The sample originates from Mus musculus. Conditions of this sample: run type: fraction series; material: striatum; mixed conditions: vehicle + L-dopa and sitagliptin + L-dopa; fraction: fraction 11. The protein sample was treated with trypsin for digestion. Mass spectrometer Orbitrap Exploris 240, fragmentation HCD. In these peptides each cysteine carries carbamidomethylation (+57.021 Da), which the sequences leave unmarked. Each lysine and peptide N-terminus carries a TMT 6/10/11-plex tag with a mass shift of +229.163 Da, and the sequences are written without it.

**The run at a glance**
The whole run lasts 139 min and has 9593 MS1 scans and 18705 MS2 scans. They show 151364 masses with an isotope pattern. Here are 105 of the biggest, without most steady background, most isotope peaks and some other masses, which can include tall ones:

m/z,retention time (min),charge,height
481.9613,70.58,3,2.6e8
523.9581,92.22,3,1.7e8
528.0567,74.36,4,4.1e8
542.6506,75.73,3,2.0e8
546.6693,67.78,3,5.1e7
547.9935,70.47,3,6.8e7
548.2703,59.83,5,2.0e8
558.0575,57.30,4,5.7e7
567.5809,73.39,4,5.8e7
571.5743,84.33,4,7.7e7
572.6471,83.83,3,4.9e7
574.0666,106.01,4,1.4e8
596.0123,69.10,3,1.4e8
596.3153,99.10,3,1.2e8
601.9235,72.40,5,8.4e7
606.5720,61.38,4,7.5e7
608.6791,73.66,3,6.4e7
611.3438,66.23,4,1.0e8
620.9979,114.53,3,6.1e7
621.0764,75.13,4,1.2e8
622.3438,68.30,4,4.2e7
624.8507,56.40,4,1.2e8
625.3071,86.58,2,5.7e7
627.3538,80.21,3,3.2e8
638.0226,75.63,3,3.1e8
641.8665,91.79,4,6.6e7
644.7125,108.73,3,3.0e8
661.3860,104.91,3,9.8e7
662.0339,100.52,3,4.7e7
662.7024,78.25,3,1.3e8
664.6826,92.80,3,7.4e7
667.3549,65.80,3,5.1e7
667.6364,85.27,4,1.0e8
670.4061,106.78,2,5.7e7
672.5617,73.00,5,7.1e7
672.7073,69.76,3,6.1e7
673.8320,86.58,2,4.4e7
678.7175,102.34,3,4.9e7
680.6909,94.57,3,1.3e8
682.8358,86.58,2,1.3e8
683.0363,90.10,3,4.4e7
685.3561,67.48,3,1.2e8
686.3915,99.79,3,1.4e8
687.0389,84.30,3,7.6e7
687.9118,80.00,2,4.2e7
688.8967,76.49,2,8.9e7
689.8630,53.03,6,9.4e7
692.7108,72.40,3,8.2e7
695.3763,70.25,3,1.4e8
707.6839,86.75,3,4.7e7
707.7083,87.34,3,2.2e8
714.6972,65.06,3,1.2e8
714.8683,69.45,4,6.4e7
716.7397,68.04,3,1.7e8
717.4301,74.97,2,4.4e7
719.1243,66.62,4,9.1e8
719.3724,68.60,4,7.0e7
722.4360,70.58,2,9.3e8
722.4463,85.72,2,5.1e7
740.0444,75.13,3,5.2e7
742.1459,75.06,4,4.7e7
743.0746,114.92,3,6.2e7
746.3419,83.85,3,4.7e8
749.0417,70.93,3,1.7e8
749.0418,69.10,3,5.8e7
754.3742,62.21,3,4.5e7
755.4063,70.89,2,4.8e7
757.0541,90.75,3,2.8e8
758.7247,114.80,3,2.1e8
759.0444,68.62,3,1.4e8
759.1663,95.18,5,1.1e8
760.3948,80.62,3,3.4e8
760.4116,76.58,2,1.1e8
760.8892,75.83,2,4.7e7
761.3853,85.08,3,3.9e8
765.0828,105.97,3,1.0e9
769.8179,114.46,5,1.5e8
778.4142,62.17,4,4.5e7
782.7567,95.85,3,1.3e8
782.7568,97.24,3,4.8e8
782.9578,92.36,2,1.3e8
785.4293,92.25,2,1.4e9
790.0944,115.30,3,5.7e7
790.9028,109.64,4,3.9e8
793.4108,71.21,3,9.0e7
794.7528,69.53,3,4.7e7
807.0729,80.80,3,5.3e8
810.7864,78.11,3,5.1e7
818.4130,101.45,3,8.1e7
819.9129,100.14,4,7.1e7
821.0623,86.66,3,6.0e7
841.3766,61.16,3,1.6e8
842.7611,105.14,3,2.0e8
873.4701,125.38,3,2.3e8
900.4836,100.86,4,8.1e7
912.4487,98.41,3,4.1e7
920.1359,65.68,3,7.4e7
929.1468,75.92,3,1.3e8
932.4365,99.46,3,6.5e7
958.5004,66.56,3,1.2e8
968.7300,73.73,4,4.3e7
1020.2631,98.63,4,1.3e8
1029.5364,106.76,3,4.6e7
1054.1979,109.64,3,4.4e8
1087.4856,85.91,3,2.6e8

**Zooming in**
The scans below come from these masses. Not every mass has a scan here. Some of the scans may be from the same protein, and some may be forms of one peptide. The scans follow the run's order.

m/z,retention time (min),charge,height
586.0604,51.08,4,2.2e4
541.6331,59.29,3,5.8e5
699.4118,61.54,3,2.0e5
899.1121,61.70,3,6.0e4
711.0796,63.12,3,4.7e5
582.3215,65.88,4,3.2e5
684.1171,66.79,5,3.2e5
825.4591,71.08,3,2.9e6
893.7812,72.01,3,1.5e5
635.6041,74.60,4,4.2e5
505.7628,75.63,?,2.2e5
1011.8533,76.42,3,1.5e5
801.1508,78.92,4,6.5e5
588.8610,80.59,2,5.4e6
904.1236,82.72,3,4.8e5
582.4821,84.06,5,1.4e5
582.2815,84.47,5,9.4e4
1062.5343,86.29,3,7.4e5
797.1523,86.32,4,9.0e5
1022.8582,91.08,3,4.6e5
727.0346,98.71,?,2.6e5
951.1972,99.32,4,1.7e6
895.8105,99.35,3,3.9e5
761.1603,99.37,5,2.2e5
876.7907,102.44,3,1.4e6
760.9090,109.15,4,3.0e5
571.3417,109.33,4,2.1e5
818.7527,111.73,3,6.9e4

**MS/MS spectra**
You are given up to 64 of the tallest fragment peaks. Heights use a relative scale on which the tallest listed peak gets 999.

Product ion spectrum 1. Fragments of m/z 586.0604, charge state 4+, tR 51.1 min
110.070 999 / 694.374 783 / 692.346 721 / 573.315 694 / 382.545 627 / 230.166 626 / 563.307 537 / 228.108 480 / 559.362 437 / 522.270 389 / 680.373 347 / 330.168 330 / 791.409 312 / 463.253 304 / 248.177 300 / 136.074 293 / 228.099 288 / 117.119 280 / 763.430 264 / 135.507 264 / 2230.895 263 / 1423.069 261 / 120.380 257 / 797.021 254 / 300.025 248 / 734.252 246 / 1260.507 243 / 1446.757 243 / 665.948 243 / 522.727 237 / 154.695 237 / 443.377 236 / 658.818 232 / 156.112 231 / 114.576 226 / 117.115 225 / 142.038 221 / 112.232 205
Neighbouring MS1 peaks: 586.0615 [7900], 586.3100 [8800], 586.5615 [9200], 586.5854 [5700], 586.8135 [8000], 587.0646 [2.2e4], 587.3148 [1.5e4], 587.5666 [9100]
Assigned peaks:
- 110.070: immonium H
- 136.074: immonium Y
- 230.166: cleaved tag
- 330.168: b(3)^2
- 382.545: b(5)^3
- 463.253: b(7)^3
- 522.270: b(2)
- 563.307: y(5)
- 573.315: b(5)^2
- 692.346: y(6)
- 694.374: b(7)^2
- 791.409: y(7)
Peptide candidates:
1. YEHKEIEYVETVTSR | 90%
From: BAR/IMD domain-containing adapter protein 2-like 1 (Baiap2l1, Q9DBJ3)

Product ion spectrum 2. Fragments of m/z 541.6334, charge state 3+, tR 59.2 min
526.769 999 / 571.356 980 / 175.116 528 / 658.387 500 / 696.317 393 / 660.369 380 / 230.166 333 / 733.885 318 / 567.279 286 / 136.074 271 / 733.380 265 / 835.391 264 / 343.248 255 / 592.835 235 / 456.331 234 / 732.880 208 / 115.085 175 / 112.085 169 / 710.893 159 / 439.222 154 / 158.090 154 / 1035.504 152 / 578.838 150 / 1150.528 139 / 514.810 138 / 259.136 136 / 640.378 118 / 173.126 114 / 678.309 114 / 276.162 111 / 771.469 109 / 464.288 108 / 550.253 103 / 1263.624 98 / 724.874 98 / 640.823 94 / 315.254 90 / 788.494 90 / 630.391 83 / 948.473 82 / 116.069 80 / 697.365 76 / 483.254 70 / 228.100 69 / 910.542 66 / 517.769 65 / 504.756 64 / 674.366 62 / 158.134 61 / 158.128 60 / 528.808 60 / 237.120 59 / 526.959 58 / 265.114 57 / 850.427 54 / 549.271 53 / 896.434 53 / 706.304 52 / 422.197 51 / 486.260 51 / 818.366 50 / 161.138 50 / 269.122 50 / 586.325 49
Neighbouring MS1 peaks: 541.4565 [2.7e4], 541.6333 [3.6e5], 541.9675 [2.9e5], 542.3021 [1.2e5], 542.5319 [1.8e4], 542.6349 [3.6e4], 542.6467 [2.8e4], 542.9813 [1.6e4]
Assigned peaks:
- 112.085: immonium R-NH3
- 136.074: immonium Y
- 158.090: y(1)-NH3
- 175.116: y(1)
- 230.166: cleaved tag
- 237.120: internal YT-CO
- 259.136: y(2)-NH3
- 265.114: internal YT
- 276.162: y(2)
- 315.254: a(1)
- 343.248: b(1)
- 422.197: y(3)-NH3
- 439.222: y(3)
- 456.331: b(2)
- 464.288: b(6)^2
- 483.254: y(7)^2
- 486.260: internal SLRE
- 517.769: y(8)-H2O^2
- 526.769: y(8)^2
- 528.808: b(7)^2
- 549.271: y(4)-H2O
- 550.253: y(4)-NH3
- 567.279: y(4)
- 571.356: b(3)
- 592.835: b(8)^2
- 630.391: a(4)
- 640.378: b(4)-H2O
- 640.823: y(10)^2
- 658.387: b(4)
- 674.366: b(9)^2
- 678.309: y(5)-H2O
- 696.317: y(5)
- 771.469: b(5)
- 835.391: y(6)-NH3
- 910.542: b(6)-NH3
- 948.473: y(7)-NH3
- 1035.504: y(8)-NH3
- 1150.528: y(9)-NH3
Peptide candidates:
1. LLDSLREQYTR | 99%
From: SEC14 domain and spectrin repeat-containing protein 1 (Sestd1, Q80UK0)

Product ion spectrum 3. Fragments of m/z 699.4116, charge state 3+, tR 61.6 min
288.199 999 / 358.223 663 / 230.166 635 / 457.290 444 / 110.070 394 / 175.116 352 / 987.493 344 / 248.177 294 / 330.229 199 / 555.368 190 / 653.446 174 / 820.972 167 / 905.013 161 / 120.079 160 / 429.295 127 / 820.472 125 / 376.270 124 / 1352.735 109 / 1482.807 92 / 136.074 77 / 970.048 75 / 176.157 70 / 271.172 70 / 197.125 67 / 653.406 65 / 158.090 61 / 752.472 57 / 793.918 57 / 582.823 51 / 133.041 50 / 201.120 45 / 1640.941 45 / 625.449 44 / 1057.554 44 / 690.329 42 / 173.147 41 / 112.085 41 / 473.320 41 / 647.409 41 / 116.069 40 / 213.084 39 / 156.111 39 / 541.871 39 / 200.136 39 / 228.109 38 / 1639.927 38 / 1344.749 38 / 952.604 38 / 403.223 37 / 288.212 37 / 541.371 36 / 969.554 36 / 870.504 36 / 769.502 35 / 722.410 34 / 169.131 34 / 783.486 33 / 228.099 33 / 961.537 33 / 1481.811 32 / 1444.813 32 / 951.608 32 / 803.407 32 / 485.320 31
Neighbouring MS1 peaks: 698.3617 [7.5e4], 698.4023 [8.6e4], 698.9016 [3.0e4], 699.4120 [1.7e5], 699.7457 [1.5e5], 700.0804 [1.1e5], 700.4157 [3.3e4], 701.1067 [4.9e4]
Assigned peaks:
- 112.085: immonium R-NH3
- 158.090: y(1)-NH3
- 169.131: internal VP-CO
- 175.116: y(1)
- 197.125: internal VP
- 201.120: internal SL
- 230.166: cleaved tag
- 271.172: y(2)-NH3
- 288.199: y(2)
- 330.229: a(1)
- 358.223: b(1)
- 403.223: y(3)
- 429.295: a(2)
- 457.290: b(2)
- 555.368: b(6)^2
- 647.409: b(8)^2
- 653.406: b(4)
- 653.446: internal PVVK
- 690.329: y(6)
- 722.410: y(11)^2
- 752.472: b(5)
- 803.407: y(7)
- 820.472: y(13)^2
- 820.972: y(13)^2+i
- 905.013: b(13)^2
- 987.493: y(9)
- 1344.749: y(10)
- 1639.927: y(13)
- 1640.941: y(13)+i
Peptide candidates:
1. QVPVVKPSLGTEDLR | 99%
From: Dystonin (Dst, Q91ZU6)

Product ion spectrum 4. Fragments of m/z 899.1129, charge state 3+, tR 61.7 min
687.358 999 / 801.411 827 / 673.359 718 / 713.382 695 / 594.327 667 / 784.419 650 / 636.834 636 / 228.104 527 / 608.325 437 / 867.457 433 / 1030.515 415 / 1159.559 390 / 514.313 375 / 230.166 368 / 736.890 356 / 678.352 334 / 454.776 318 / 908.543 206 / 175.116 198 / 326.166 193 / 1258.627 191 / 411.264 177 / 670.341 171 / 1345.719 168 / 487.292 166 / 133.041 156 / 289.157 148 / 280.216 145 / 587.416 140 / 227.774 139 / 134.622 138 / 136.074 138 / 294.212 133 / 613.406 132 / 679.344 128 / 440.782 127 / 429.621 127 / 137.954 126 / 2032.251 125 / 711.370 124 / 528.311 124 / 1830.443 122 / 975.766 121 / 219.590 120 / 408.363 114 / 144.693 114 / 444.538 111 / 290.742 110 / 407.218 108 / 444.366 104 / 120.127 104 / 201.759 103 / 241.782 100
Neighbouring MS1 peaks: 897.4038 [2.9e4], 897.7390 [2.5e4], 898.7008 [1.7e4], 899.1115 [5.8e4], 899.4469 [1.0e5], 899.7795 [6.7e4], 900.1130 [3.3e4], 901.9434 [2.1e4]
Assigned peaks:
- 133.041: immonium C(cam)
- 136.074: immonium Y
- 175.116: y(1)
- 230.166: cleaved tag
- 289.157: y(2)
- 294.212: b(1)^2
- 326.166: internal PEV
- 411.264: b(3)^2
- 454.776: b(4)^2
- 487.292: y(4)
- 528.311: b(5)^2
- 587.416: b(1)
- 608.325: b(6)^2
- 636.834: b(7)^2
- 678.352: b(8)-H2O^2
- 687.358: b(8)^2
- 713.382: y(6)
- 736.890: b(9)^2
- 784.419: y(7)
- 801.411: b(10)^2
- 867.457: y(8)-CH4SO
- 908.543: b(4)
- 1030.515: y(9)-CH4SO
- 1159.559: y(10)-CH4SO
- 1258.627: y(11)-CH4SO
Peptide candidates:
1. KAYSFCGTVEYM[Oxidation]APEVVNR | 99%
From: Ribosomal protein S6 kinase alpha-1 (Rps6ka1, P18653) (or a close relative)

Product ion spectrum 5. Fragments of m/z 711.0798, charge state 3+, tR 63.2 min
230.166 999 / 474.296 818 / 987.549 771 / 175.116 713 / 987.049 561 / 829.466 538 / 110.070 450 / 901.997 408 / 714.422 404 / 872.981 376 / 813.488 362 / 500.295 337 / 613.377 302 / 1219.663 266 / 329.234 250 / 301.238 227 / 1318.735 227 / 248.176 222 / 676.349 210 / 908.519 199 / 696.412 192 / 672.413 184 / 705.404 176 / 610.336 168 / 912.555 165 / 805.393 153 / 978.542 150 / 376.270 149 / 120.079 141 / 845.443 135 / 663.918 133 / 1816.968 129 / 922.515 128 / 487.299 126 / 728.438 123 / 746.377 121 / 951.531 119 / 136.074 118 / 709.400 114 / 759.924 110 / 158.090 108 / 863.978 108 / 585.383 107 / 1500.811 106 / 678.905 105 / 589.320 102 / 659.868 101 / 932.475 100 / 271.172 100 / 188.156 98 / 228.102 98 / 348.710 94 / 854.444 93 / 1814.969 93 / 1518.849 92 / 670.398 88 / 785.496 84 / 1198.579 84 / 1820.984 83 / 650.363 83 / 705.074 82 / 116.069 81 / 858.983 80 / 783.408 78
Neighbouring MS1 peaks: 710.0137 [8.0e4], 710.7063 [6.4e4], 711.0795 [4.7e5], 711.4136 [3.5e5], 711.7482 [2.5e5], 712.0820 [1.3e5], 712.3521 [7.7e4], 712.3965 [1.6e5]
Assigned peaks:
- 158.090: y(1)-NH3
- 175.116: y(1)
- 230.166: cleaved tag
- 271.172: y(2)-NH3
- 301.238: a(1)
- 329.234: b(1)
- 474.296: y(4)
- 487.299: internal KE
- 500.295: b(3)
- 585.383: a(4)
- 589.320: y(5)
- 610.336: y(9)^2
- 613.377: b(4)
- 659.868: y(10)^2
- 663.918: b(9)^2
- 676.349: y(6)
- 696.412: b(5)-H2O
- 705.074: precursor-H2O^3
- 705.404: precursor-NH3^3
- 709.400: y(11)^2
- 714.422: b(5)
- 728.438: b(10)^2
- 759.924: y(12)^2
- 785.496: a(6)
- 805.393: y(7)
- 813.488: b(6)
- 829.466: b(12)^2
- 863.978: b(13)-H2O^2
- 872.981: b(13)^2
- 901.997: y(15)^2
- 912.555: b(7)
- 922.515: b(14)^2
- 1219.663: y(9)
- 1318.735: y(10)
- 1518.849: y(12)
Peptide candidates:
1. VGNLTVVGKESDSVLR | 99%
From: Aspartate aminotransferase, cytoplasmic (Got1, P05201)

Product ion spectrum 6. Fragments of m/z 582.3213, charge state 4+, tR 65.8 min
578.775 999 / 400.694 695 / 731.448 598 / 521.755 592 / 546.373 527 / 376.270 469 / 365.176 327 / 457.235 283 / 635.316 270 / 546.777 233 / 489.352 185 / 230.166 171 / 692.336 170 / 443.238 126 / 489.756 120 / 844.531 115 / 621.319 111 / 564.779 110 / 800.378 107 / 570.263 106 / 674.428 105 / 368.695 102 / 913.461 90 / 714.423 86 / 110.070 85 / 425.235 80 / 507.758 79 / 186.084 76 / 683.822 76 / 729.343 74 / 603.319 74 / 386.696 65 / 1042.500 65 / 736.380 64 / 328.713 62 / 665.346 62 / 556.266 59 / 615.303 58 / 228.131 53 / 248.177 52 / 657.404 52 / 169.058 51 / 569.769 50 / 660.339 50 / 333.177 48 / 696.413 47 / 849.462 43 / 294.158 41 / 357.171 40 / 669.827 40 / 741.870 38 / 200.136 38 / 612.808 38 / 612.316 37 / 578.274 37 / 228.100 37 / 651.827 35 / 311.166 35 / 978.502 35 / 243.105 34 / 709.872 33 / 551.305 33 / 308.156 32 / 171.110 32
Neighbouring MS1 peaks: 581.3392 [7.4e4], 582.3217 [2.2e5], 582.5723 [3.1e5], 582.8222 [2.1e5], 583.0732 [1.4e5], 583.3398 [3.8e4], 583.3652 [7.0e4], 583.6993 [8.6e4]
Assigned peaks:
- 110.070: immonium H
- 171.110: internal IG
- 186.084: internal NA
- 200.136: internal NI-CO
- 228.131: internal NI
- 230.166: cleaved tag
- 243.105: internal GQG
- 308.156: b(3)^2
- 357.171: internal LEN
- 365.176: b(4)^2
- 376.270: y(1)
- 400.694: b(5)^2
- 457.235: b(6)^2
- 489.352: y(2)
- 521.755: b(7)^2
- 546.373: y(3)
- 551.305: b(3)-CH4SO
- 569.769: b(8)-H2O^2
- 570.263: b(8)-NH3^2
- 578.775: b(8)^2
- 615.303: b(3)
- 635.316: b(9)^2
- 657.404: y(4)-NH3
- 665.346: b(4)-CH4SO
- 674.428: y(4)
- 683.822: b(10)-NH3^2
- 692.336: b(10)^2
- 714.423: y(5)-NH3
- 729.343: b(4)
- 731.448: y(5)
- 736.380: b(5)-CH4SO
- 741.870: b(11)^2
- 800.378: b(5)
- 844.531: y(6)
- 849.462: b(6)-CH4SO
- 913.461: b(6)
- 978.502: b(7)-CH4SO
- 1042.500: b(7)
Peptide candidates:
1. M[Oxidation]THNALENINVIGQGLK | 99%
From: Transmembrane and coiled-coil domains protein 1 (Tmcc1, Q69ZZ6)

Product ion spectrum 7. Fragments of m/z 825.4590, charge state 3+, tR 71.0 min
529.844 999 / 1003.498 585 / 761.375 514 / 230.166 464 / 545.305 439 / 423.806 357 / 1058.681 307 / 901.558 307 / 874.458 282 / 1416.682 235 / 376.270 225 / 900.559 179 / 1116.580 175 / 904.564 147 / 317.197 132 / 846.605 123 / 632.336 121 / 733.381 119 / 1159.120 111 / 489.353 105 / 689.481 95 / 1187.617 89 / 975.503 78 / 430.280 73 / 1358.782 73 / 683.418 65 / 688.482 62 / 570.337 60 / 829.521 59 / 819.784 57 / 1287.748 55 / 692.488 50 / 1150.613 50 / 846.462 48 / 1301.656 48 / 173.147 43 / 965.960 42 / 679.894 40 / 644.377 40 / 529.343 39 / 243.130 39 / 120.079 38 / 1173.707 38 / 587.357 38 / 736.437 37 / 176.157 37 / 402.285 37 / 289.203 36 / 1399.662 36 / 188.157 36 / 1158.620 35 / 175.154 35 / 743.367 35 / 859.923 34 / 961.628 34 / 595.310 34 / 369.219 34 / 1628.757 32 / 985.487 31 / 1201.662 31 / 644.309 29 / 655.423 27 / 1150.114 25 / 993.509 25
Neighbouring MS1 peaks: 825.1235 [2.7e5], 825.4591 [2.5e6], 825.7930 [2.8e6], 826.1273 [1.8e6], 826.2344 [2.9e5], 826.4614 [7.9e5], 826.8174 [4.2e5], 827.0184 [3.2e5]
Assigned peaks:
- 230.166: cleaved tag
- 243.130: internal EL
- 289.203: a(1)
- 317.197: b(1)
- 376.270: y(1)
- 402.285: a(2)
- 423.806: y(3)^2
- 430.280: b(2)
- 489.353: y(2)
- 529.844: y(5)^2
- 545.305: b(3)
- 570.337: internal PDK
- 587.357: y(6)^2
- 632.336: b(4)
- 644.377: y(7)^2
- 679.894: y(8)^2
- 683.418: internal PDKI
- 733.381: a(5)
- 736.437: y(9)^2
- 743.367: b(5)-H2O
- 761.375: b(5)
- 819.784: precursor-NH3^3
- 846.462: a(6)
- 846.605: y(3)
- 874.458: b(6)
- 961.628: y(4)
- 975.503: a(7)
- 985.487: b(7)-H2O
- 993.509: b(14)^2
- 1003.498: b(7)
- 1058.681: y(5)
- 1116.580: b(8)
- 1173.707: y(6)
- 1187.617: b(9)
- 1287.748: y(7)
- 1301.656: b(10)
- 1358.782: y(8)
- 1399.662: b(11)-NH3
- 1416.682: b(11)
- 1628.757: b(13)
Peptide candidates:
1. SLDSELEIANDPDKIK | 99%
From: Dystonin (Dst, Q91ZU6)

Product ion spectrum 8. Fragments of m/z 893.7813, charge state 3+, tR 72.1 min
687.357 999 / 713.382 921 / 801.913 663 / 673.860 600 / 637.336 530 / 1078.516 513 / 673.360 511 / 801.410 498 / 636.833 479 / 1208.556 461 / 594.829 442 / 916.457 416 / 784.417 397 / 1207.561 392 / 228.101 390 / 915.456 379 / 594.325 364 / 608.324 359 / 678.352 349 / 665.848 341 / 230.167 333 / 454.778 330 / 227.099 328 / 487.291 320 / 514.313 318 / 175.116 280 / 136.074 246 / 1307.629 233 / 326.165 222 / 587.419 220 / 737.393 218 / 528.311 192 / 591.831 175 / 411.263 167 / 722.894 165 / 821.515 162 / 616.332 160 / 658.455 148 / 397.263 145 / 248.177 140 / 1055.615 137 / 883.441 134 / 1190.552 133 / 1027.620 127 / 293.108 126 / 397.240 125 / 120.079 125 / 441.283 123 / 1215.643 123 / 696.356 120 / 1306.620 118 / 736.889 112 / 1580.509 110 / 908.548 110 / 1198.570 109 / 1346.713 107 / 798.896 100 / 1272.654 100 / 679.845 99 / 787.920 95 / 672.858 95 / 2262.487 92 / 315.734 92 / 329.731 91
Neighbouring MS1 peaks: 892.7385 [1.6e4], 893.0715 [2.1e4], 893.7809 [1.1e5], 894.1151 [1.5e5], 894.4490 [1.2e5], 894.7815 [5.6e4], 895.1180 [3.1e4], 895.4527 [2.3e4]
Compared with scan 4, this peptide measures about 15.99 Da lighter. The peaks in common include that scan's b(7)^2, b(8)^2, b(9)^2, b(10)^2, y(1), y(4), y(6) and y(7).
Assigned peaks:
- 120.079: immonium F
- 136.074: immonium Y
- 175.116: y(1)
- 227.099: internal PE
- 230.167: cleaved tag
- 293.108: internal EY
- 326.165: internal PEV
- 329.731: b(2)^2
- 411.263: b(3)^2
- 454.778: b(4)^2
- 487.291: y(4)
- 528.311: b(5)^2
- 587.419: b(1)
- 608.324: b(6)^2
- 616.332: y(5)
- 636.833: b(7)^2
- 637.336: b(7)^2+i
- 658.455: b(2)
- 678.352: b(8)-H2O^2
- 687.357: b(8)^2
- 696.356: y(6)-NH3
- 713.382: y(6)
- 736.889: b(9)^2
- 784.417: y(7)
- 801.410: b(10)^2
- 801.913: b(10)^2+i
- 821.515: b(3)
- 908.548: b(4)
- 915.456: y(8)
- 916.457: y(8)+i
- 1027.620: a(5)
- 1055.615: b(5)
- 1078.516: y(9)
- 1207.561: y(10)
- 1208.556: y(10)+i
- 1215.643: b(6)
- 1272.654: b(7)
- 1306.620: y(11)
Peptide candidates:
1. KAYSFCGTVEYMAPEVVNR | 99%
From: Ribosomal protein S6 kinase alpha-1 (Rps6ka1, P18653) (or a close relative)

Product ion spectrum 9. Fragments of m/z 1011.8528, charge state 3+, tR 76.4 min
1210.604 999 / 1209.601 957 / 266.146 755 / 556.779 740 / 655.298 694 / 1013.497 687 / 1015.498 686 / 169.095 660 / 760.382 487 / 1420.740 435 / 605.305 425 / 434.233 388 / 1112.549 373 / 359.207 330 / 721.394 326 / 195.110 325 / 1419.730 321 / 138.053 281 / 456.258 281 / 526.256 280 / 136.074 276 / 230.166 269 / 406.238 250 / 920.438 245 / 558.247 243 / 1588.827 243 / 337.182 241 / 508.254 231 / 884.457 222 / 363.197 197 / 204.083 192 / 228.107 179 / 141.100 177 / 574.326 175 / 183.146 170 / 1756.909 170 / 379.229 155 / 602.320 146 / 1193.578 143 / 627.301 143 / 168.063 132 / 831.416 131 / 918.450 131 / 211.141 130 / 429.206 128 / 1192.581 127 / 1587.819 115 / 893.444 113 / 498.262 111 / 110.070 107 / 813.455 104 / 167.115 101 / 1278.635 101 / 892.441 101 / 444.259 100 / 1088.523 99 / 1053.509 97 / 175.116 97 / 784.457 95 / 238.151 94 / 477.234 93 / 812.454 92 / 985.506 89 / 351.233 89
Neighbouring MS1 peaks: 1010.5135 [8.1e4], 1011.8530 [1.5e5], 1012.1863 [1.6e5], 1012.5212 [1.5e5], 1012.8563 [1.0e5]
Assigned peaks:
- 136.074: immonium Y
- 175.116: y(1)
- 230.166: cleaved tag
- 266.146: internal PPA
- 337.182: internal PAPA
- 359.207: b(1)
- 363.197: internal PPPA
- 379.229: internal PAPL
- 429.206: internal PPAY
- 434.233: internal PPAPA
- 456.258: b(2)
- 477.234: y(4)
- 508.254: y(10)^2
- 526.256: internal PPPAY
- 556.779: y(11)^2
- 558.247: internal PPAYE
- 605.305: y(12)^2
- 655.298: internal PPPAYE
- 721.394: b(5)
- 760.382: y(7)
- 831.416: y(8)
- 884.457: b(6)
- 918.450: y(9)
- 985.506: a(7)
- 1013.497: b(7)
- 1015.498: y(10)
- 1112.549: y(11)
- 1192.581: y(12)-NH3
- 1193.578: y(12)-NH3+i
- 1209.601: y(12)
- 1210.604: y(12)+i
- 1278.635: b(10)
- 1419.730: y(14)
- 1420.740: y(14)+i
- 1587.819: y(16)
Peptide candidates:
1. EPPPAYEPPAPAPAPLPPPSAPSVQSSR | 99%
From: Secretory carrier-associated membrane protein 3 (Scamp3, O35609)

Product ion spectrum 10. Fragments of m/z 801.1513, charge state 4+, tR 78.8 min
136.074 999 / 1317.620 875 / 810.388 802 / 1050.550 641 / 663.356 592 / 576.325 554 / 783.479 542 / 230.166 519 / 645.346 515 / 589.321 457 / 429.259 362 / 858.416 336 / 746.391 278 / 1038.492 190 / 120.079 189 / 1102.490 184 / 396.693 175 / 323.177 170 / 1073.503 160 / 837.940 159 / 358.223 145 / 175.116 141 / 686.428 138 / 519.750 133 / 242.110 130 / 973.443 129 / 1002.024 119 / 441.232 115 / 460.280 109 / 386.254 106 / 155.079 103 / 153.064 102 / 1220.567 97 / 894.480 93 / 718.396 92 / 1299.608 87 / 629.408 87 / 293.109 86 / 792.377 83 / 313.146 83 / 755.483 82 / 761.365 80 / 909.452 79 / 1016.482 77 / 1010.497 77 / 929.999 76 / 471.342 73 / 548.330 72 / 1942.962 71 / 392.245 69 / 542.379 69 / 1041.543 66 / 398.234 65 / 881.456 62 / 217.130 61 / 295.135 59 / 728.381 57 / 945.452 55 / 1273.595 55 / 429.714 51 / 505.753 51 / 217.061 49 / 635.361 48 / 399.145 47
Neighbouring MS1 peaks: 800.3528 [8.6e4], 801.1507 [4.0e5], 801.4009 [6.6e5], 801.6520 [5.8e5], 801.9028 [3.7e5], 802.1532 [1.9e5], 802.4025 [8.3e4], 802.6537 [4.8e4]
Assigned peaks:
- 120.079: immonium F
- 136.074: immonium Y
- 155.079: internal PG
- 175.116: y(1)
- 230.166: cleaved tag
- 242.110: internal PGS
- 293.109: internal YE
- 313.146: internal PGSA
- 358.223: b(1)
- 399.145: internal PGDE
- 429.259: b(2)
- 429.714: y(8)^2
- 460.280: y(4)
- 471.342: internal LK
- 542.379: internal ALK
- 548.330: a(3)
- 576.325: b(3)
- 589.321: y(5)
- 629.408: internal SALK
- 635.361: a(4)
- 645.346: b(4)-H2O
- 663.356: b(4)
- 746.391: b(5)-CH4SO
- 761.365: y(7)
- 783.479: internal PGSALK
- 792.377: b(5)-H2O
- 810.388: b(5)
- 837.940: y(14)^2
- 858.416: y(8)
- 894.480: y(15)^2
- 909.452: b(6)-CH4SO
- 929.999: y(16)^2
- 945.452: a(6)
- 973.443: b(6)
- 1002.024: y(18)^2
- 1016.482: y(10)
- 1038.492: b(7)-CH4SO
- 1041.543: y(19)-H2O^2
- 1050.550: y(19)^2
- 1073.503: y(11)
- 1102.490: b(7)
- 1220.567: y(12)
- 1299.608: y(13)-H2O
- 1317.620: y(13)
Peptide candidates:
1. QAFSM[Oxidation]YEPGSALKPFGGTPGDELATR | 99%
From: ARF GTPase-activating protein GIT1 (Git1, Q68FF6)

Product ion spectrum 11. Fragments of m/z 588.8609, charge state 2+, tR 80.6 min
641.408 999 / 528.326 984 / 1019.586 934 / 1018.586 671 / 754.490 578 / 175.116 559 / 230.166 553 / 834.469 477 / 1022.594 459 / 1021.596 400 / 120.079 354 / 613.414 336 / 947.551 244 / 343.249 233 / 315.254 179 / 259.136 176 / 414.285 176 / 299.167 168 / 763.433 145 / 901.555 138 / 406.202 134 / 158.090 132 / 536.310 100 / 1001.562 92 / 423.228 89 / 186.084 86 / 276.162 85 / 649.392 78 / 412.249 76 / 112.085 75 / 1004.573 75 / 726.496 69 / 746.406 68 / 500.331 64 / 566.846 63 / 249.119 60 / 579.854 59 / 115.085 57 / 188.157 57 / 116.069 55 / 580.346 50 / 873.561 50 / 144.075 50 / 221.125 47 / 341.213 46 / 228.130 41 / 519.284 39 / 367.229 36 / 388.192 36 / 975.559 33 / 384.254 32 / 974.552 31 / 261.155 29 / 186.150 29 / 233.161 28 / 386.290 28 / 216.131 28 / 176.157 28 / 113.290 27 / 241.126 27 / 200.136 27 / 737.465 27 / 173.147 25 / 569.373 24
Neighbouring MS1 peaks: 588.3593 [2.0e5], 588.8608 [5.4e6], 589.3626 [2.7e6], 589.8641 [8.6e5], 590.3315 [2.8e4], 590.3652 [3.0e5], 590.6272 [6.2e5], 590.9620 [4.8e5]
Assigned peaks:
- 112.085: immonium R-NH3
- 120.079: immonium F
- 158.090: y(1)-NH3
- 175.116: y(1)
- 186.084: internal AN
- 200.136: internal NL-CO
- 221.125: internal FT-CO
- 228.130: internal NL
- 230.166: cleaved tag
- 233.161: internal LF-CO
- 249.119: internal FT
- 259.136: y(2)-NH3
- 261.155: internal LF
- 276.162: y(2)
- 299.167: internal ANL
- 315.254: a(1)
- 341.213: internal NLL
- 343.249: b(1)
- 386.290: a(2)
- 406.202: y(3)-NH3
- 412.249: internal ANLL
- 414.285: b(2)
- 423.228: y(3)
- 500.331: a(3)
- 519.284: y(4)-NH3
- 528.326: b(3)
- 536.310: y(4)
- 579.854: precursor-H2O^2
- 580.346: precursor-NH3^2
- 613.414: a(4)
- 641.408: b(4)
- 649.392: y(5)
- 726.496: a(5)
- 737.465: b(5)-NH3
- 746.406: y(6)-NH3
- 754.490: b(5)
- 763.433: y(6)
- 834.469: y(7)
- 873.561: a(6)
- 901.555: b(6)
Peptide candidates:
1. LANLLFTR | 50%
2. LANILFTR | 50%
From: Retinol dehydrogenase 12 (Rdh12, Q8BYK4) (or a close relative)

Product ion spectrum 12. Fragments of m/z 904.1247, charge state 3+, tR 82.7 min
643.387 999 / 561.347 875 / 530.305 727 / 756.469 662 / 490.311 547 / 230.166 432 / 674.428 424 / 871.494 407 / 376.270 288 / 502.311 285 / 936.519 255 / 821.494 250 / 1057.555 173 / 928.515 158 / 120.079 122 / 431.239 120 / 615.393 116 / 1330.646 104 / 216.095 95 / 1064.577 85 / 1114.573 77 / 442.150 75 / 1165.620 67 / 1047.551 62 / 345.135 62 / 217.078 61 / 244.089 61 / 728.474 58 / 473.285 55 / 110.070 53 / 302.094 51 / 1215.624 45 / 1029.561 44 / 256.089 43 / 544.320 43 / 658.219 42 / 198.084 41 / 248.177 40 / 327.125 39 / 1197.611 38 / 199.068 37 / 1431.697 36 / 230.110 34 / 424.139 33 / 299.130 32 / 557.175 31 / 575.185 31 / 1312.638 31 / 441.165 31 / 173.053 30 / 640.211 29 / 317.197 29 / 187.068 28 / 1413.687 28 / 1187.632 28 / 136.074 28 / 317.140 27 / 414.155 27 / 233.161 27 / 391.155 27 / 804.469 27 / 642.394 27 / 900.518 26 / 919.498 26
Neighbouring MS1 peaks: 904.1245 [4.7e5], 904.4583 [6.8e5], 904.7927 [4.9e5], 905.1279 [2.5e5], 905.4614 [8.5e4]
Assigned peaks:
- 120.079: immonium F
- 173.053: internal N[Deamidated]G
- 187.068: internal GE
- 198.084: internal TN-H2O
- 199.068: internal TD-H2O
- 216.095: internal TN
- 217.078: internal TD
- 230.110: internal TQ
- 230.166: cleaved tag
- 244.089: internal QD
- 299.130: internal TNT-H2O
- 302.094: internal N[Deamidated]GE
- 317.140: internal TNT
- 317.197: b(1)
- 327.125: internal TQD-H2O
- 345.135: internal TQD
- 376.270: y(1)
- 391.155: internal QDF
- 431.239: b(3)
- 473.285: y(2)-NH3
- 490.311: y(2)
- 502.311: a(4)
- 530.305: b(4)
- 544.320: y(3)-NH3
- 561.347: y(3)
- 615.393: a(5)
- 643.387: b(5)
- 674.428: y(4)
- 728.474: a(6)
- 756.469: b(6)
- 804.469: y(5)-NH3
- 821.494: y(5)
- 871.494: b(7)
- 900.518: a(8)
- 919.498: y(6)-NH3
- 928.515: b(8)
- 936.519: y(6)
- 1029.561: a(9)
- 1047.551: y(7)-NH3
- 1057.555: b(9)
- 1064.577: y(7)
- 1114.573: b(10)
- 1165.620: y(8)
- 1187.632: a(11)
- 1197.611: b(11)-H2O
- 1215.624: b(11)
- 1312.638: b(12)-H2O
- 1330.646: b(12)
- 1413.687: b(13)-H2O
- 1431.697: b(13)
Peptide candidates:
1. SGGVILN[Deamidated]GEGTDTNTQDFLANK | 99%
From: Dystonin (Dst, Q91ZU6)

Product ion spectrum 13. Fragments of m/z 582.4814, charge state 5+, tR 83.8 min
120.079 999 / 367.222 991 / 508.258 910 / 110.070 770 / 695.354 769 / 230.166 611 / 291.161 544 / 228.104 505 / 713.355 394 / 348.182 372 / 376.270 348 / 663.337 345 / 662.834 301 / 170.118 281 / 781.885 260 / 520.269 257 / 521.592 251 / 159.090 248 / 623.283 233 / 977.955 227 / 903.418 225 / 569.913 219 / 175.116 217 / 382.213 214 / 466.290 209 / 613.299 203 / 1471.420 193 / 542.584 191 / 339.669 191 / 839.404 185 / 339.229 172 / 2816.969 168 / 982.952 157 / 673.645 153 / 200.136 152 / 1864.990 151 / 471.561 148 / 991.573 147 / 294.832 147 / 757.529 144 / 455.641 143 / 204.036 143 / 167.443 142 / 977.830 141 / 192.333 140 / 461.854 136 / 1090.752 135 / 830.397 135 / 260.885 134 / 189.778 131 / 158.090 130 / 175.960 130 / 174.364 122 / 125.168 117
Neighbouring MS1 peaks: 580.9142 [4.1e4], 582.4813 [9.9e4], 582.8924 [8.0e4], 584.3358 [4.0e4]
Assigned peaks:
- 110.070: immonium H
- 120.079: immonium F
- 158.090: y(1)-NH3
- 159.090: immonium W
- 175.116: y(1)
- 230.166: cleaved tag
- 291.161: b(3)^2
- 339.229: a(1)
- 339.669: b(4)-NH3^2
- 348.182: b(4)^2
- 367.222: b(1)
- 466.290: b(2)
- 508.258: y(3)
- 520.269: y(7)^2
- 521.592: y(12)^3
- 613.299: y(9)^2
- 623.283: y(4)
- 662.834: y(10)^2
- 663.337: y(10)^2+i
- 695.354: b(4)
- 713.355: y(11)^2
- 781.885: y(12)^2
- 830.397: y(13)-NH3^2
- 903.418: y(14)^2
Peptide candidates:
1. HVDNIM[Oxidation]FENHTVADRFLDFWR selected as M+1 | 90%
2. HVDNIM[Oxidation]FEN[Deamidated]HTVADRFLDFWR | 5%
From: Nuclear protein localization protein 4 homolog (Nploc4, P60670)

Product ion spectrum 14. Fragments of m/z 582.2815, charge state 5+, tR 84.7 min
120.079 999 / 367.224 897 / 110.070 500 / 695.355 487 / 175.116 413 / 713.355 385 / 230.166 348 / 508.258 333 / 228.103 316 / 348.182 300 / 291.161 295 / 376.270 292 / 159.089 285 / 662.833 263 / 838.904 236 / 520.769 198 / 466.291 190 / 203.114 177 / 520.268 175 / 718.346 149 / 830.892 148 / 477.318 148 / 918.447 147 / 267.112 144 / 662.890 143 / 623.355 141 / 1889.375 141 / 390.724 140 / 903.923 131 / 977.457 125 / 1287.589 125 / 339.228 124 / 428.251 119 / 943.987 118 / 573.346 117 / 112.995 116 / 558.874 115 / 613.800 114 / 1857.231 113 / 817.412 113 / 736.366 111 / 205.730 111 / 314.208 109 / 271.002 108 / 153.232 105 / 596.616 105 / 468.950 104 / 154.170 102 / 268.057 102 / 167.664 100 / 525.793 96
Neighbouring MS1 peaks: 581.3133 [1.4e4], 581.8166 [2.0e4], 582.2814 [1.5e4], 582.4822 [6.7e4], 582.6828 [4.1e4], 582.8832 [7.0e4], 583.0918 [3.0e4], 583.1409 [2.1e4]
Assigned peaks:
- 110.070: immonium H
- 120.079: immonium F
- 159.089: immonium W
- 175.116: y(1)
- 230.166: cleaved tag
- 291.161: b(3)^2
- 339.228: a(1)
- 348.182: b(4)^2
- 367.224: b(1)
- 466.291: b(2)
- 508.258: y(3)
- 520.268: y(7)^2
- 520.769: y(7)^2+i
- 662.833: y(10)^2
- 695.355: b(4)
- 713.355: y(11)^2
- 736.366: y(5)
- 838.904: y(13)^2
Peptide candidates:
1. HVDNIM[Oxidation]FENHTVADRFLDFWR | 99%
From: Nuclear protein localization protein 4 homolog (Nploc4, P60670)

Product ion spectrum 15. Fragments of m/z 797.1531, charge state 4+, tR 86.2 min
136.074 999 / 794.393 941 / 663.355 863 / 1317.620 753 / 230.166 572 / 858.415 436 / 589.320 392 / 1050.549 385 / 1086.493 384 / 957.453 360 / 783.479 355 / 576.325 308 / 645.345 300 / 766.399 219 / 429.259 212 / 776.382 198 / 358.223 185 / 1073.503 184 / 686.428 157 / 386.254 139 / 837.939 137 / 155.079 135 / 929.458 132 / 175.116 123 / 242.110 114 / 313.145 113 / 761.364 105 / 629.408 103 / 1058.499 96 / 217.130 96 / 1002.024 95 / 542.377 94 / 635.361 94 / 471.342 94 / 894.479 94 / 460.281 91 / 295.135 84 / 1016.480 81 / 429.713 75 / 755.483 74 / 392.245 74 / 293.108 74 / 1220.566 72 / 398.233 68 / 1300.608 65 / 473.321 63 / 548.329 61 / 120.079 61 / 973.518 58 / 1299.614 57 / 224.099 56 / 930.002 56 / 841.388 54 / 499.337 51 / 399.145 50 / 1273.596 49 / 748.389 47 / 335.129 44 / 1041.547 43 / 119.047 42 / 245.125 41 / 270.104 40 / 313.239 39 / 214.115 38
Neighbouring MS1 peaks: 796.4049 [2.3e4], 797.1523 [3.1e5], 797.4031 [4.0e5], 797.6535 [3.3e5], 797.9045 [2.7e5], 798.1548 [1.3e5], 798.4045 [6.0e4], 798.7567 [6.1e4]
Compared with scan 10, the neutral mass is about 15.99 Da lighter. Recurring here: scan 10's y(11), y(12), y(13), y(14)^2, y(15)^2, y(16)^2, y(18)^2 and y(19)^2. Shifted by that mass: scan 10's b(5) to 794.393, b(6) to 957.453, b(7) to 1086.493.
Assigned peaks:
- 120.079: immonium F
- 136.074: immonium Y
- 155.079: internal PG
- 175.116: y(1)
- 217.130: internal PF-CO
- 224.099: internal PGS-H2O
- 230.166: cleaved tag
- 242.110: internal PGS
- 245.125: internal PF
- 270.104: internal PGD
- 293.108: internal YE
- 313.145: internal PGSA
- 358.223: b(1)
- 399.145: internal PGDE
- 429.259: b(2)
- 429.713: y(8)^2
- 460.281: y(4)
- 471.342: internal LK
- 542.377: internal ALK
- 548.329: a(3)
- 576.325: b(3)
- 589.320: y(5)
- 629.408: internal SALK
- 635.361: a(4)
- 645.345: b(4)-H2O
- 663.355: b(4)
- 761.364: y(7)
- 766.399: a(5)
- 776.382: b(5)-H2O
- 783.479: internal PGSALK
- 794.393: b(5)
- 837.939: y(14)^2
- 841.388: y(8)-NH3
- 858.415: y(8)
- 894.479: y(15)^2
- 929.458: a(6)
- 930.002: y(16)^2
- 957.453: b(6)
- 973.518: y(17)^2
- 1002.024: y(18)^2
- 1016.480: y(10)
- 1041.547: y(19)-H2O^2
- 1050.549: y(19)^2
- 1058.499: a(7)
- 1073.503: y(11)
- 1086.493: b(7)
- 1220.566: y(12)
- 1299.614: y(13)-H2O
- 1300.608: y(13)-H2O+i
- 1317.620: y(13)
Peptide candidates:
1. QAFSMYEPGSALKPFGGTPGDELATR | 99%
From: ARF GTPase-activating protein GIT1 (Git1, Q68FF6)

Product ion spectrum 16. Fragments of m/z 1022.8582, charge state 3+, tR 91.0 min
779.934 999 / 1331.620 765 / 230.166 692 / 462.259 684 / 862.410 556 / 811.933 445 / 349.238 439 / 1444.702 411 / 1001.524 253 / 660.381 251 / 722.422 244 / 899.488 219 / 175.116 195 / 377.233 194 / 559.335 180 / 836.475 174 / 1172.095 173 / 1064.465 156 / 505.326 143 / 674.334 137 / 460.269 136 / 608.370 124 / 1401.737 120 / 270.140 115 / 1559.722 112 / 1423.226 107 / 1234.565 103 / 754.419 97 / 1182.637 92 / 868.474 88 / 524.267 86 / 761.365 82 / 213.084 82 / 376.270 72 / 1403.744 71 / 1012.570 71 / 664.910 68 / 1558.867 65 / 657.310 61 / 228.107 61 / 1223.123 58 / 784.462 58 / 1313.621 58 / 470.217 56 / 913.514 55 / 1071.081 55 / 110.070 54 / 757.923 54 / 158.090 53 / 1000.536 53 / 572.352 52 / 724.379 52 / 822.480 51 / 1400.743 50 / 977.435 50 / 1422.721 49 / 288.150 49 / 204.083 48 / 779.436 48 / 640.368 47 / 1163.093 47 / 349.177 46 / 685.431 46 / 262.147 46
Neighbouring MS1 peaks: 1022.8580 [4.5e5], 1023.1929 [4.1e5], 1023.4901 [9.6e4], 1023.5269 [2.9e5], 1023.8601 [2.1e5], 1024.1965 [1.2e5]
Assigned peaks:
- 158.090: y(1)-NH3
- 175.116: y(1)
- 213.084: internal PD
- 230.166: cleaved tag
- 262.147: y(2)
- 270.140: internal LSS-H2O
- 288.150: internal LSS
- 349.177: y(3)
- 349.238: a(1)
- 377.233: b(1)
- 460.269: b(2)-CH4SO
- 462.259: y(4)
- 470.217: internal PGLSD
- 524.267: b(2)
- 559.335: b(3)-CH4SO
- 640.368: b(7)^2
- 657.310: y(6)-NH3
- 660.381: b(4)-CH4SO
- 674.334: y(6)
- 724.379: b(4)
- 754.419: b(9)^2
- 761.365: y(7)
- 784.462: internal PTKID
- 811.933: b(10)^2
- 862.410: y(8)
- 868.474: b(11)^2
- 899.488: internal PTKIDD
- 977.435: y(9)
- 1001.524: precursor-CH4SO^3
- 1064.465: y(10)
- 1163.093: y(20)-H2O^2
- 1172.095: y(20)^2
- 1234.565: y(12)
- 1313.621: y(13)-H2O
- 1331.620: y(13)
- 1444.702: y(14)
- 1558.867: b(10)-CH4SO
- 1559.722: y(15)
Peptide candidates:
1. FM[Oxidation]VTPTKIDDIPGLSDTSPDLSSR | 99%
From: Solute carrier family 12 member 6 (Slc12a6, Q924N4)

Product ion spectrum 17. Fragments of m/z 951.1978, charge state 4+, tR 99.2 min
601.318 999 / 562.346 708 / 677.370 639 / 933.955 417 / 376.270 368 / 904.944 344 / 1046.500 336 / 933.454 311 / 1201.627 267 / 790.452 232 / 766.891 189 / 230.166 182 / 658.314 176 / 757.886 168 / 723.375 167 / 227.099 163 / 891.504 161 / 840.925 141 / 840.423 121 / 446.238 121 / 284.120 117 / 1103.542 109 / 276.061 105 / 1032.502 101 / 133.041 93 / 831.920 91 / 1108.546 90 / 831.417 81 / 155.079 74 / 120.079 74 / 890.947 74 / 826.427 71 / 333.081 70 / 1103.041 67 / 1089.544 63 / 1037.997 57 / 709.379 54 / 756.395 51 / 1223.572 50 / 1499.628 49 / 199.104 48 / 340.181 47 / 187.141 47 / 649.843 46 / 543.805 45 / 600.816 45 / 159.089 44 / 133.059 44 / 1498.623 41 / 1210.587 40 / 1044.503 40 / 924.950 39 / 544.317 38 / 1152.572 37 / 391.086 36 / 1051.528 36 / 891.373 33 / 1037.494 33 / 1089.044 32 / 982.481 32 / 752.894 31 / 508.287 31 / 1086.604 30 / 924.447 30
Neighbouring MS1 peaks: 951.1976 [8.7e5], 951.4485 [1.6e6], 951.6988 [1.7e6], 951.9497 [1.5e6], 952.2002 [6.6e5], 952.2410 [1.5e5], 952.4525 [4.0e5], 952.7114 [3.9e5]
Assigned peaks:
- 120.079: immonium F
- 133.041: immonium C(cam)
- 155.079: internal GP
- 159.089: immonium W
- 199.104: internal EP-CO
- 227.099: internal EP
- 230.166: cleaved tag
- 276.061: internal DC
- 284.120: internal ADP
- 333.081: internal CDG
- 340.181: internal PEI
- 376.270: y(1)
- 391.086: internal DCD
- 446.238: b(2)
- 508.287: b(5)^2
- 543.805: b(6)^2
- 544.317: internal DKA
- 562.346: y(2)
- 601.318: b(7)^2
- 649.843: b(8)^2
- 658.314: b(4)
- 677.370: y(3)
- 723.375: b(9)^2
- 756.395: internal PDKAD
- 757.886: b(10)-H2O^2
- 766.891: b(10)^2
- 790.452: y(4)
- 831.417: b(11)-H2O^2
- 831.920: b(11)-H2O^2+i
- 840.423: b(11)^2
- 840.925: b(11)^2+i
- 891.504: y(5)
- 904.944: b(12)^2
- 924.447: b(13)-H2O^2
- 924.950: b(13)-NH3^2
- 933.454: b(13)^2
- 933.955: b(13)^2+i
- 1037.494: b(15)-H2O^2
- 1037.997: b(15)-NH3^2
- 1046.500: b(15)^2
- 1051.528: y(6)
- 1086.604: b(6)
- 1103.041: b(16)^2
- 1103.542: b(16)^2+i
- 1108.546: y(7)
- 1152.572: b(17)^2
- 1201.627: b(7)
- 1223.572: y(8)
- 1498.623: y(10)
- 1499.628: y(10)+i
Peptide candidates:
1. SEPDKADPFSFEGPEIVDCDGCTIDWK | 99%
From: Nucleosome assembly protein 1-like 4 (Nap1l4, Q78ZA7)

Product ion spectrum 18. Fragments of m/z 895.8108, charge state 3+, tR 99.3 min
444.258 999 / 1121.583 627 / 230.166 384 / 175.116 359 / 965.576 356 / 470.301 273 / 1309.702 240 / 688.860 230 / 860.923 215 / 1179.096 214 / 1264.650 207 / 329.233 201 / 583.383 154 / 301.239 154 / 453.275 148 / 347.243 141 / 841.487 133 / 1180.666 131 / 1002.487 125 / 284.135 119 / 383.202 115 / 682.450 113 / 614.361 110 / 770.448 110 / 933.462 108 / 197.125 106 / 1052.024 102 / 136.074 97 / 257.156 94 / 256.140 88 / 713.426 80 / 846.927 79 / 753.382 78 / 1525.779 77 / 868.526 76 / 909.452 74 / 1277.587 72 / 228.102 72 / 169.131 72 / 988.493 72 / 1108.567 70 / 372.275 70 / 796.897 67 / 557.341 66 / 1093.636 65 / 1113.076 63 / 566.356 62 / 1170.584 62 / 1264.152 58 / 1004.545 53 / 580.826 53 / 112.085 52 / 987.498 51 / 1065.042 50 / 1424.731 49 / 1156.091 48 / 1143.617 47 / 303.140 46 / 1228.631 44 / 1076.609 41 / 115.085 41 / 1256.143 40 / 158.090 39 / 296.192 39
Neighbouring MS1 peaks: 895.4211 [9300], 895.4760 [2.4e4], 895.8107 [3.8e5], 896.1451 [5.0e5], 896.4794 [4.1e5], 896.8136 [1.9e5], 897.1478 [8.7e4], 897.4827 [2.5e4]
Assigned peaks:
- 112.085: immonium R-NH3
- 136.074: immonium Y
- 158.090: y(1)-NH3
- 169.131: internal PV-CO
- 175.116: y(1)
- 197.125: internal PV
- 230.166: cleaved tag
- 256.140: internal PW-CO
- 257.156: y(2)-NH3
- 284.135: internal PW
- 296.192: internal PVV
- 301.239: a(1)
- 329.233: b(1)
- 383.202: internal PWV
- 444.258: b(2)
- 453.275: y(4)-NH3
- 470.301: y(4)
- 557.341: b(3)
- 566.356: y(5)-NH3
- 580.826: b(9)^2
- 583.383: y(5)
- 614.361: b(4)
- 682.450: y(6)
- 688.860: b(11)^2
- 713.426: b(5)
- 753.382: b(12)^2
- 770.448: b(6)
- 796.897: b(13)^2
- 841.487: b(7)
- 860.923: b(14)^2
- 868.526: y(7)
- 909.452: b(15)^2
- 965.576: y(8)
- 1002.487: b(16)^2
- 1004.545: b(8)
- 1052.024: b(17)^2
- 1065.042: y(19)^2
- 1076.609: y(9)-NH3
- 1093.636: y(9)
- 1108.567: b(18)^2
- 1113.076: y(20)-NH3^2
- 1121.583: y(20)^2
- 1143.617: b(9)-NH3
- 1170.584: y(21)-NH3^2
- 1179.096: y(21)^2
- 1180.666: y(10)
- 1309.702: y(11)
- 1424.731: y(12)
- 1525.779: y(13)
Peptide candidates:
1. VN[Deamidated]LGVGAYRTDESQPWVLPVVR | 99%
From: Aspartate aminotransferase, cytoplasmic (Got1, P05201)

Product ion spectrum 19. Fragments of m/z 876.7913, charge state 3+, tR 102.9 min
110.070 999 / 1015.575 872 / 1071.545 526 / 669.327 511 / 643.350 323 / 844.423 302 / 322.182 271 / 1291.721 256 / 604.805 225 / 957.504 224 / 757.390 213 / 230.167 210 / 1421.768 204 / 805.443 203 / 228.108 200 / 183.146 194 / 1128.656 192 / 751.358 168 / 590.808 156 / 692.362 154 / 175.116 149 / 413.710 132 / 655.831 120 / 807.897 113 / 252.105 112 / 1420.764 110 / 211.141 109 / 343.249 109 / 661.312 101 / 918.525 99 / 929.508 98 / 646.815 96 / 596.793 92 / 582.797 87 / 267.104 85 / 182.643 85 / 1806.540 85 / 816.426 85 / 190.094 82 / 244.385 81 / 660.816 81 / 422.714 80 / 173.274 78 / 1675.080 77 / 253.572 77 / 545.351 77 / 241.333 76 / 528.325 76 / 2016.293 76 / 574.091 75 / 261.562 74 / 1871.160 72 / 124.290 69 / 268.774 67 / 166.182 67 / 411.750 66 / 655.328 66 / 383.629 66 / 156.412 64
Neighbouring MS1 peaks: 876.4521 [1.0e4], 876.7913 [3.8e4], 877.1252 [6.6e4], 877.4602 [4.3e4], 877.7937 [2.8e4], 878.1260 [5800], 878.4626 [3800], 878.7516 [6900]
Assigned peaks:
- 110.070: immonium H
- 175.116: y(1)
- 183.146: internal LP-CO
- 211.141: internal LP
- 230.167: cleaved tag
- 252.105: internal NH
- 267.104: internal HE
- 322.182: y(2)
- 343.249: b(1)
- 528.325: b(3)
- 604.805: b(9)^2
- 643.350: b(4)
- 660.816: b(10)-NH3^2
- 661.312: b(10)-NH3^2+i
- 669.327: b(10)^2
- 692.362: y(6)
- 757.390: b(5)
- 805.443: y(7)
- 816.426: a(6)
- 844.423: b(6)
- 918.525: y(8)
- 929.508: a(7)
- 957.504: b(7)
- 1015.575: y(9)
- 1071.545: b(8)
- 1128.656: y(10)
- 1291.721: y(11)
- 1420.764: y(12)
Peptide candidates:
1. IANDNSLNHEYLPILGLAEFR | 99%
From: Aspartate aminotransferase, cytoplasmic (Got1, P05201)

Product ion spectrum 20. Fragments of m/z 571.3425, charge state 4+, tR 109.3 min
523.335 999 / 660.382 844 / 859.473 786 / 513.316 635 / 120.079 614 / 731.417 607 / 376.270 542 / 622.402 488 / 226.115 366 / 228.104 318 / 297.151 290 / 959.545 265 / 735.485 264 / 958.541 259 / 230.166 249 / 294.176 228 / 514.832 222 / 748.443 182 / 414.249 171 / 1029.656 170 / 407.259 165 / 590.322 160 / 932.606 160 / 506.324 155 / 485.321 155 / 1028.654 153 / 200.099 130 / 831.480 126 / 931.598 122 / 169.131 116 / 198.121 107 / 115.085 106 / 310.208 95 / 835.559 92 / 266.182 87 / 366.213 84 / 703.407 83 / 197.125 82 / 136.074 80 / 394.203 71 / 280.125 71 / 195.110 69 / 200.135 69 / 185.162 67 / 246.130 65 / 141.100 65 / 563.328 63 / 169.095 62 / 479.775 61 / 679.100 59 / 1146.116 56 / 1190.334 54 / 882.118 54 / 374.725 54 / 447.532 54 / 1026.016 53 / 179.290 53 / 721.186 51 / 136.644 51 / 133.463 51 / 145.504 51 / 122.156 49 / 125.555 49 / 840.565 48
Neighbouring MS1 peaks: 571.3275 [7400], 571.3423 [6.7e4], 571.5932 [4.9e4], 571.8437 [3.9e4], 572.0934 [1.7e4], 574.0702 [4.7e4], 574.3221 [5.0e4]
Assigned peaks:
- 120.079: immonium F
- 141.100: internal AP-CO
- 169.095: internal AP
- 169.131: internal VP-CO
- 195.110: internal PP
- 197.125: internal VP
- 198.121: internal PQ-CO
- 200.099: internal AQ
- 226.115: internal PQ
- 230.166: cleaved tag
- 294.176: internal PPV
- 297.151: internal PQA
- 310.208: internal PVL
- 376.270: y(1)
- 394.203: internal PQAP
- 407.259: internal PPVL
- 414.249: b(2)
- 485.321: a(3)
- 506.324: internal PPVLV
- 513.316: b(3)
- 514.832: y(7)^2
- 523.335: y(2)
- 590.322: internal PQAPPV
- 622.402: y(3)
- 660.382: b(4)
- 731.417: b(5)
- 735.485: y(4)
- 831.480: a(6)
- 859.473: b(6)
- 931.598: y(6)
- 958.541: b(7)
- 959.545: b(7)+i
- 1028.654: y(7)
- 1029.656: y(7)+i
Peptide candidates:
1. PSVFAQVPQAPPVLVFK | 99%
From: Aspartate aminotransferase, cytoplasmic (Got1, P05201)

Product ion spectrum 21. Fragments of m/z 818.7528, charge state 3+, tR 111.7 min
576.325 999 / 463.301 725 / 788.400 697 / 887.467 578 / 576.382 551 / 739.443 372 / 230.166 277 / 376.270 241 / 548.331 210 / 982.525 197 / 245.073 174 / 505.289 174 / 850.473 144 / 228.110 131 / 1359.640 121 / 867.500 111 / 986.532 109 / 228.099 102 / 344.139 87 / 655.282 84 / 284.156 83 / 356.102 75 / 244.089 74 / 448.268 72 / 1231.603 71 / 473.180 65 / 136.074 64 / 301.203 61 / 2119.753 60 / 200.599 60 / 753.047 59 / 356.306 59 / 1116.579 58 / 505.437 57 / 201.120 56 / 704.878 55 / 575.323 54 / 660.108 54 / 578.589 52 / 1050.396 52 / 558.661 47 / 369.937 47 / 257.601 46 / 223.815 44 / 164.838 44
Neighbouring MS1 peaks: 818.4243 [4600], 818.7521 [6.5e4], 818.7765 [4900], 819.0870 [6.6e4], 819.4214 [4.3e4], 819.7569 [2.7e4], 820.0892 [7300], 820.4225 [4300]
Assigned peaks:
- 136.074: immonium Y
- 201.120: internal LS
- 230.166: cleaved tag
- 244.089: internal DQ
- 245.073: internal ED
- 301.203: b(1)
- 344.139: internal VED
- 376.270: y(1)
- 448.268: b(2)
- 463.301: y(2)
- 473.180: internal VEDE
- 505.289: b(3)
- 548.331: a(4)
- 576.325: b(4)
- 576.382: y(3)
- 655.282: internal PN[Deamidated]VVED
- 739.443: y(4)
- 788.400: b(6)
- 850.473: y(5)-NH3
- 867.500: y(5)
- 887.467: b(7)
- 982.525: y(6)
- 986.532: b(8)
- 1359.640: b(11)
Peptide candidates:
1. AFGAPN[Deamidated]VVEDEIDQYLSK | 98%
From: Nuclear protein localization protein 4 homolog (Nploc4, P60670)

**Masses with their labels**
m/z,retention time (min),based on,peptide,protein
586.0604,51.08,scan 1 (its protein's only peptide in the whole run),YEHKEIEYVETVTSR,Baiap2l1 (rests on one peptide)
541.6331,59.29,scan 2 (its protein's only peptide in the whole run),LLDSLREQYTR,Sestd1 (rests on one peptide)
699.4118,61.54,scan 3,QVPVVKPSLGTEDLR,Dst
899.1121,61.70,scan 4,KAYSFCGTVEYM[Oxidation]APEVVNR,Rps6ka1 (or a close relative)
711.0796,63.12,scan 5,VGNLTVVGKESDSVLR,Got1
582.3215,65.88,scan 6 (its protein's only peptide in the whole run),M[Oxidation]THNALENINVIGQGLK,Tmcc1 (rests on one peptide)
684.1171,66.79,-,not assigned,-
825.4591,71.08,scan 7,SLDSELEIANDPDKIK,Dst
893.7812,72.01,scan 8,KAYSFCGTVEYMAPEVVNR,Rps6ka1 (or a close relative)
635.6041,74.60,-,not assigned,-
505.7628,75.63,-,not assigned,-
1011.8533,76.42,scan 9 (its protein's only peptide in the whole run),EPPPAYEPPAPAPAPLPPPSAPSVQSSR,Scamp3 (rests on one peptide)
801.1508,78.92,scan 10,QAFSM[Oxidation]YEPGSALKPFGGTPGDELATR,Git1
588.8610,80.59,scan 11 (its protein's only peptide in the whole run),LANLLFTR (I or L uncertain),Rdh12 (or a close relative) (rests on one peptide)
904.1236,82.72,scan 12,SGGVILN[Deamidated]GEGTDTNTQDFLANK,Dst
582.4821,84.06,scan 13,HVDNIM[Oxidation]FENHTVADRFLDFWR selected as M+1,Nploc4
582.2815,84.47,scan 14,HVDNIM[Oxidation]FENHTVADRFLDFWR,Nploc4
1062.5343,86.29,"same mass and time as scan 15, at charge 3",QAFSMYEPGSALKPFGGTPGDELATR,Git1
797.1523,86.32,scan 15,QAFSMYEPGSALKPFGGTPGDELATR,Git1
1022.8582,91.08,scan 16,FM[Oxidation]VTPTKIDDIPGLSDTSPDLSSR,Slc12a6
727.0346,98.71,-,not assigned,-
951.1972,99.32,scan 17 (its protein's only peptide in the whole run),SEPDKADPFSFEGPEIVDCDGCTIDWK,Nap1l4 (rests on one peptide)
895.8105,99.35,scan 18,VN[Deamidated]LGVGAYRTDESQPWVLPVVR,Got1
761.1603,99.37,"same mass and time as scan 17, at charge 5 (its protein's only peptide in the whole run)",SEPDKADPFSFEGPEIVDCDGCTIDWK,Nap1l4 (rests on one peptide)
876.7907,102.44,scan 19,IANDNSLNHEYLPILGLAEFR,Got1
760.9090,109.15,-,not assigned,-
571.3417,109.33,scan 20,PSVFAQVPQAPPVLVFK,Got1
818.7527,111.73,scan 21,AFGAPN[Deamidated]VVEDEIDQYLSK,Nploc4

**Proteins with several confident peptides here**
- Scans 3, 7 and 12: 3 peptides of Dystonin (Dst, Q91ZU6). These scans cover residues 4325-4339, 4388-4409 and 6548-6563 of its 7393 residues.
- Scans 5, 18, 19 and 20: 4 peptides of Aspartate aminotransferase, cytoplasmic (Got1, P05201). These scans cover residues 4-20, 34-55, 61-81 and 268-283 of its 413 residues.
- Scans 13, 14 and 21: 2 peptides of Nuclear protein localization protein 4 homolog (Nploc4, P60670). These scans cover residues 99-116 and 222-242 of its 608 residues.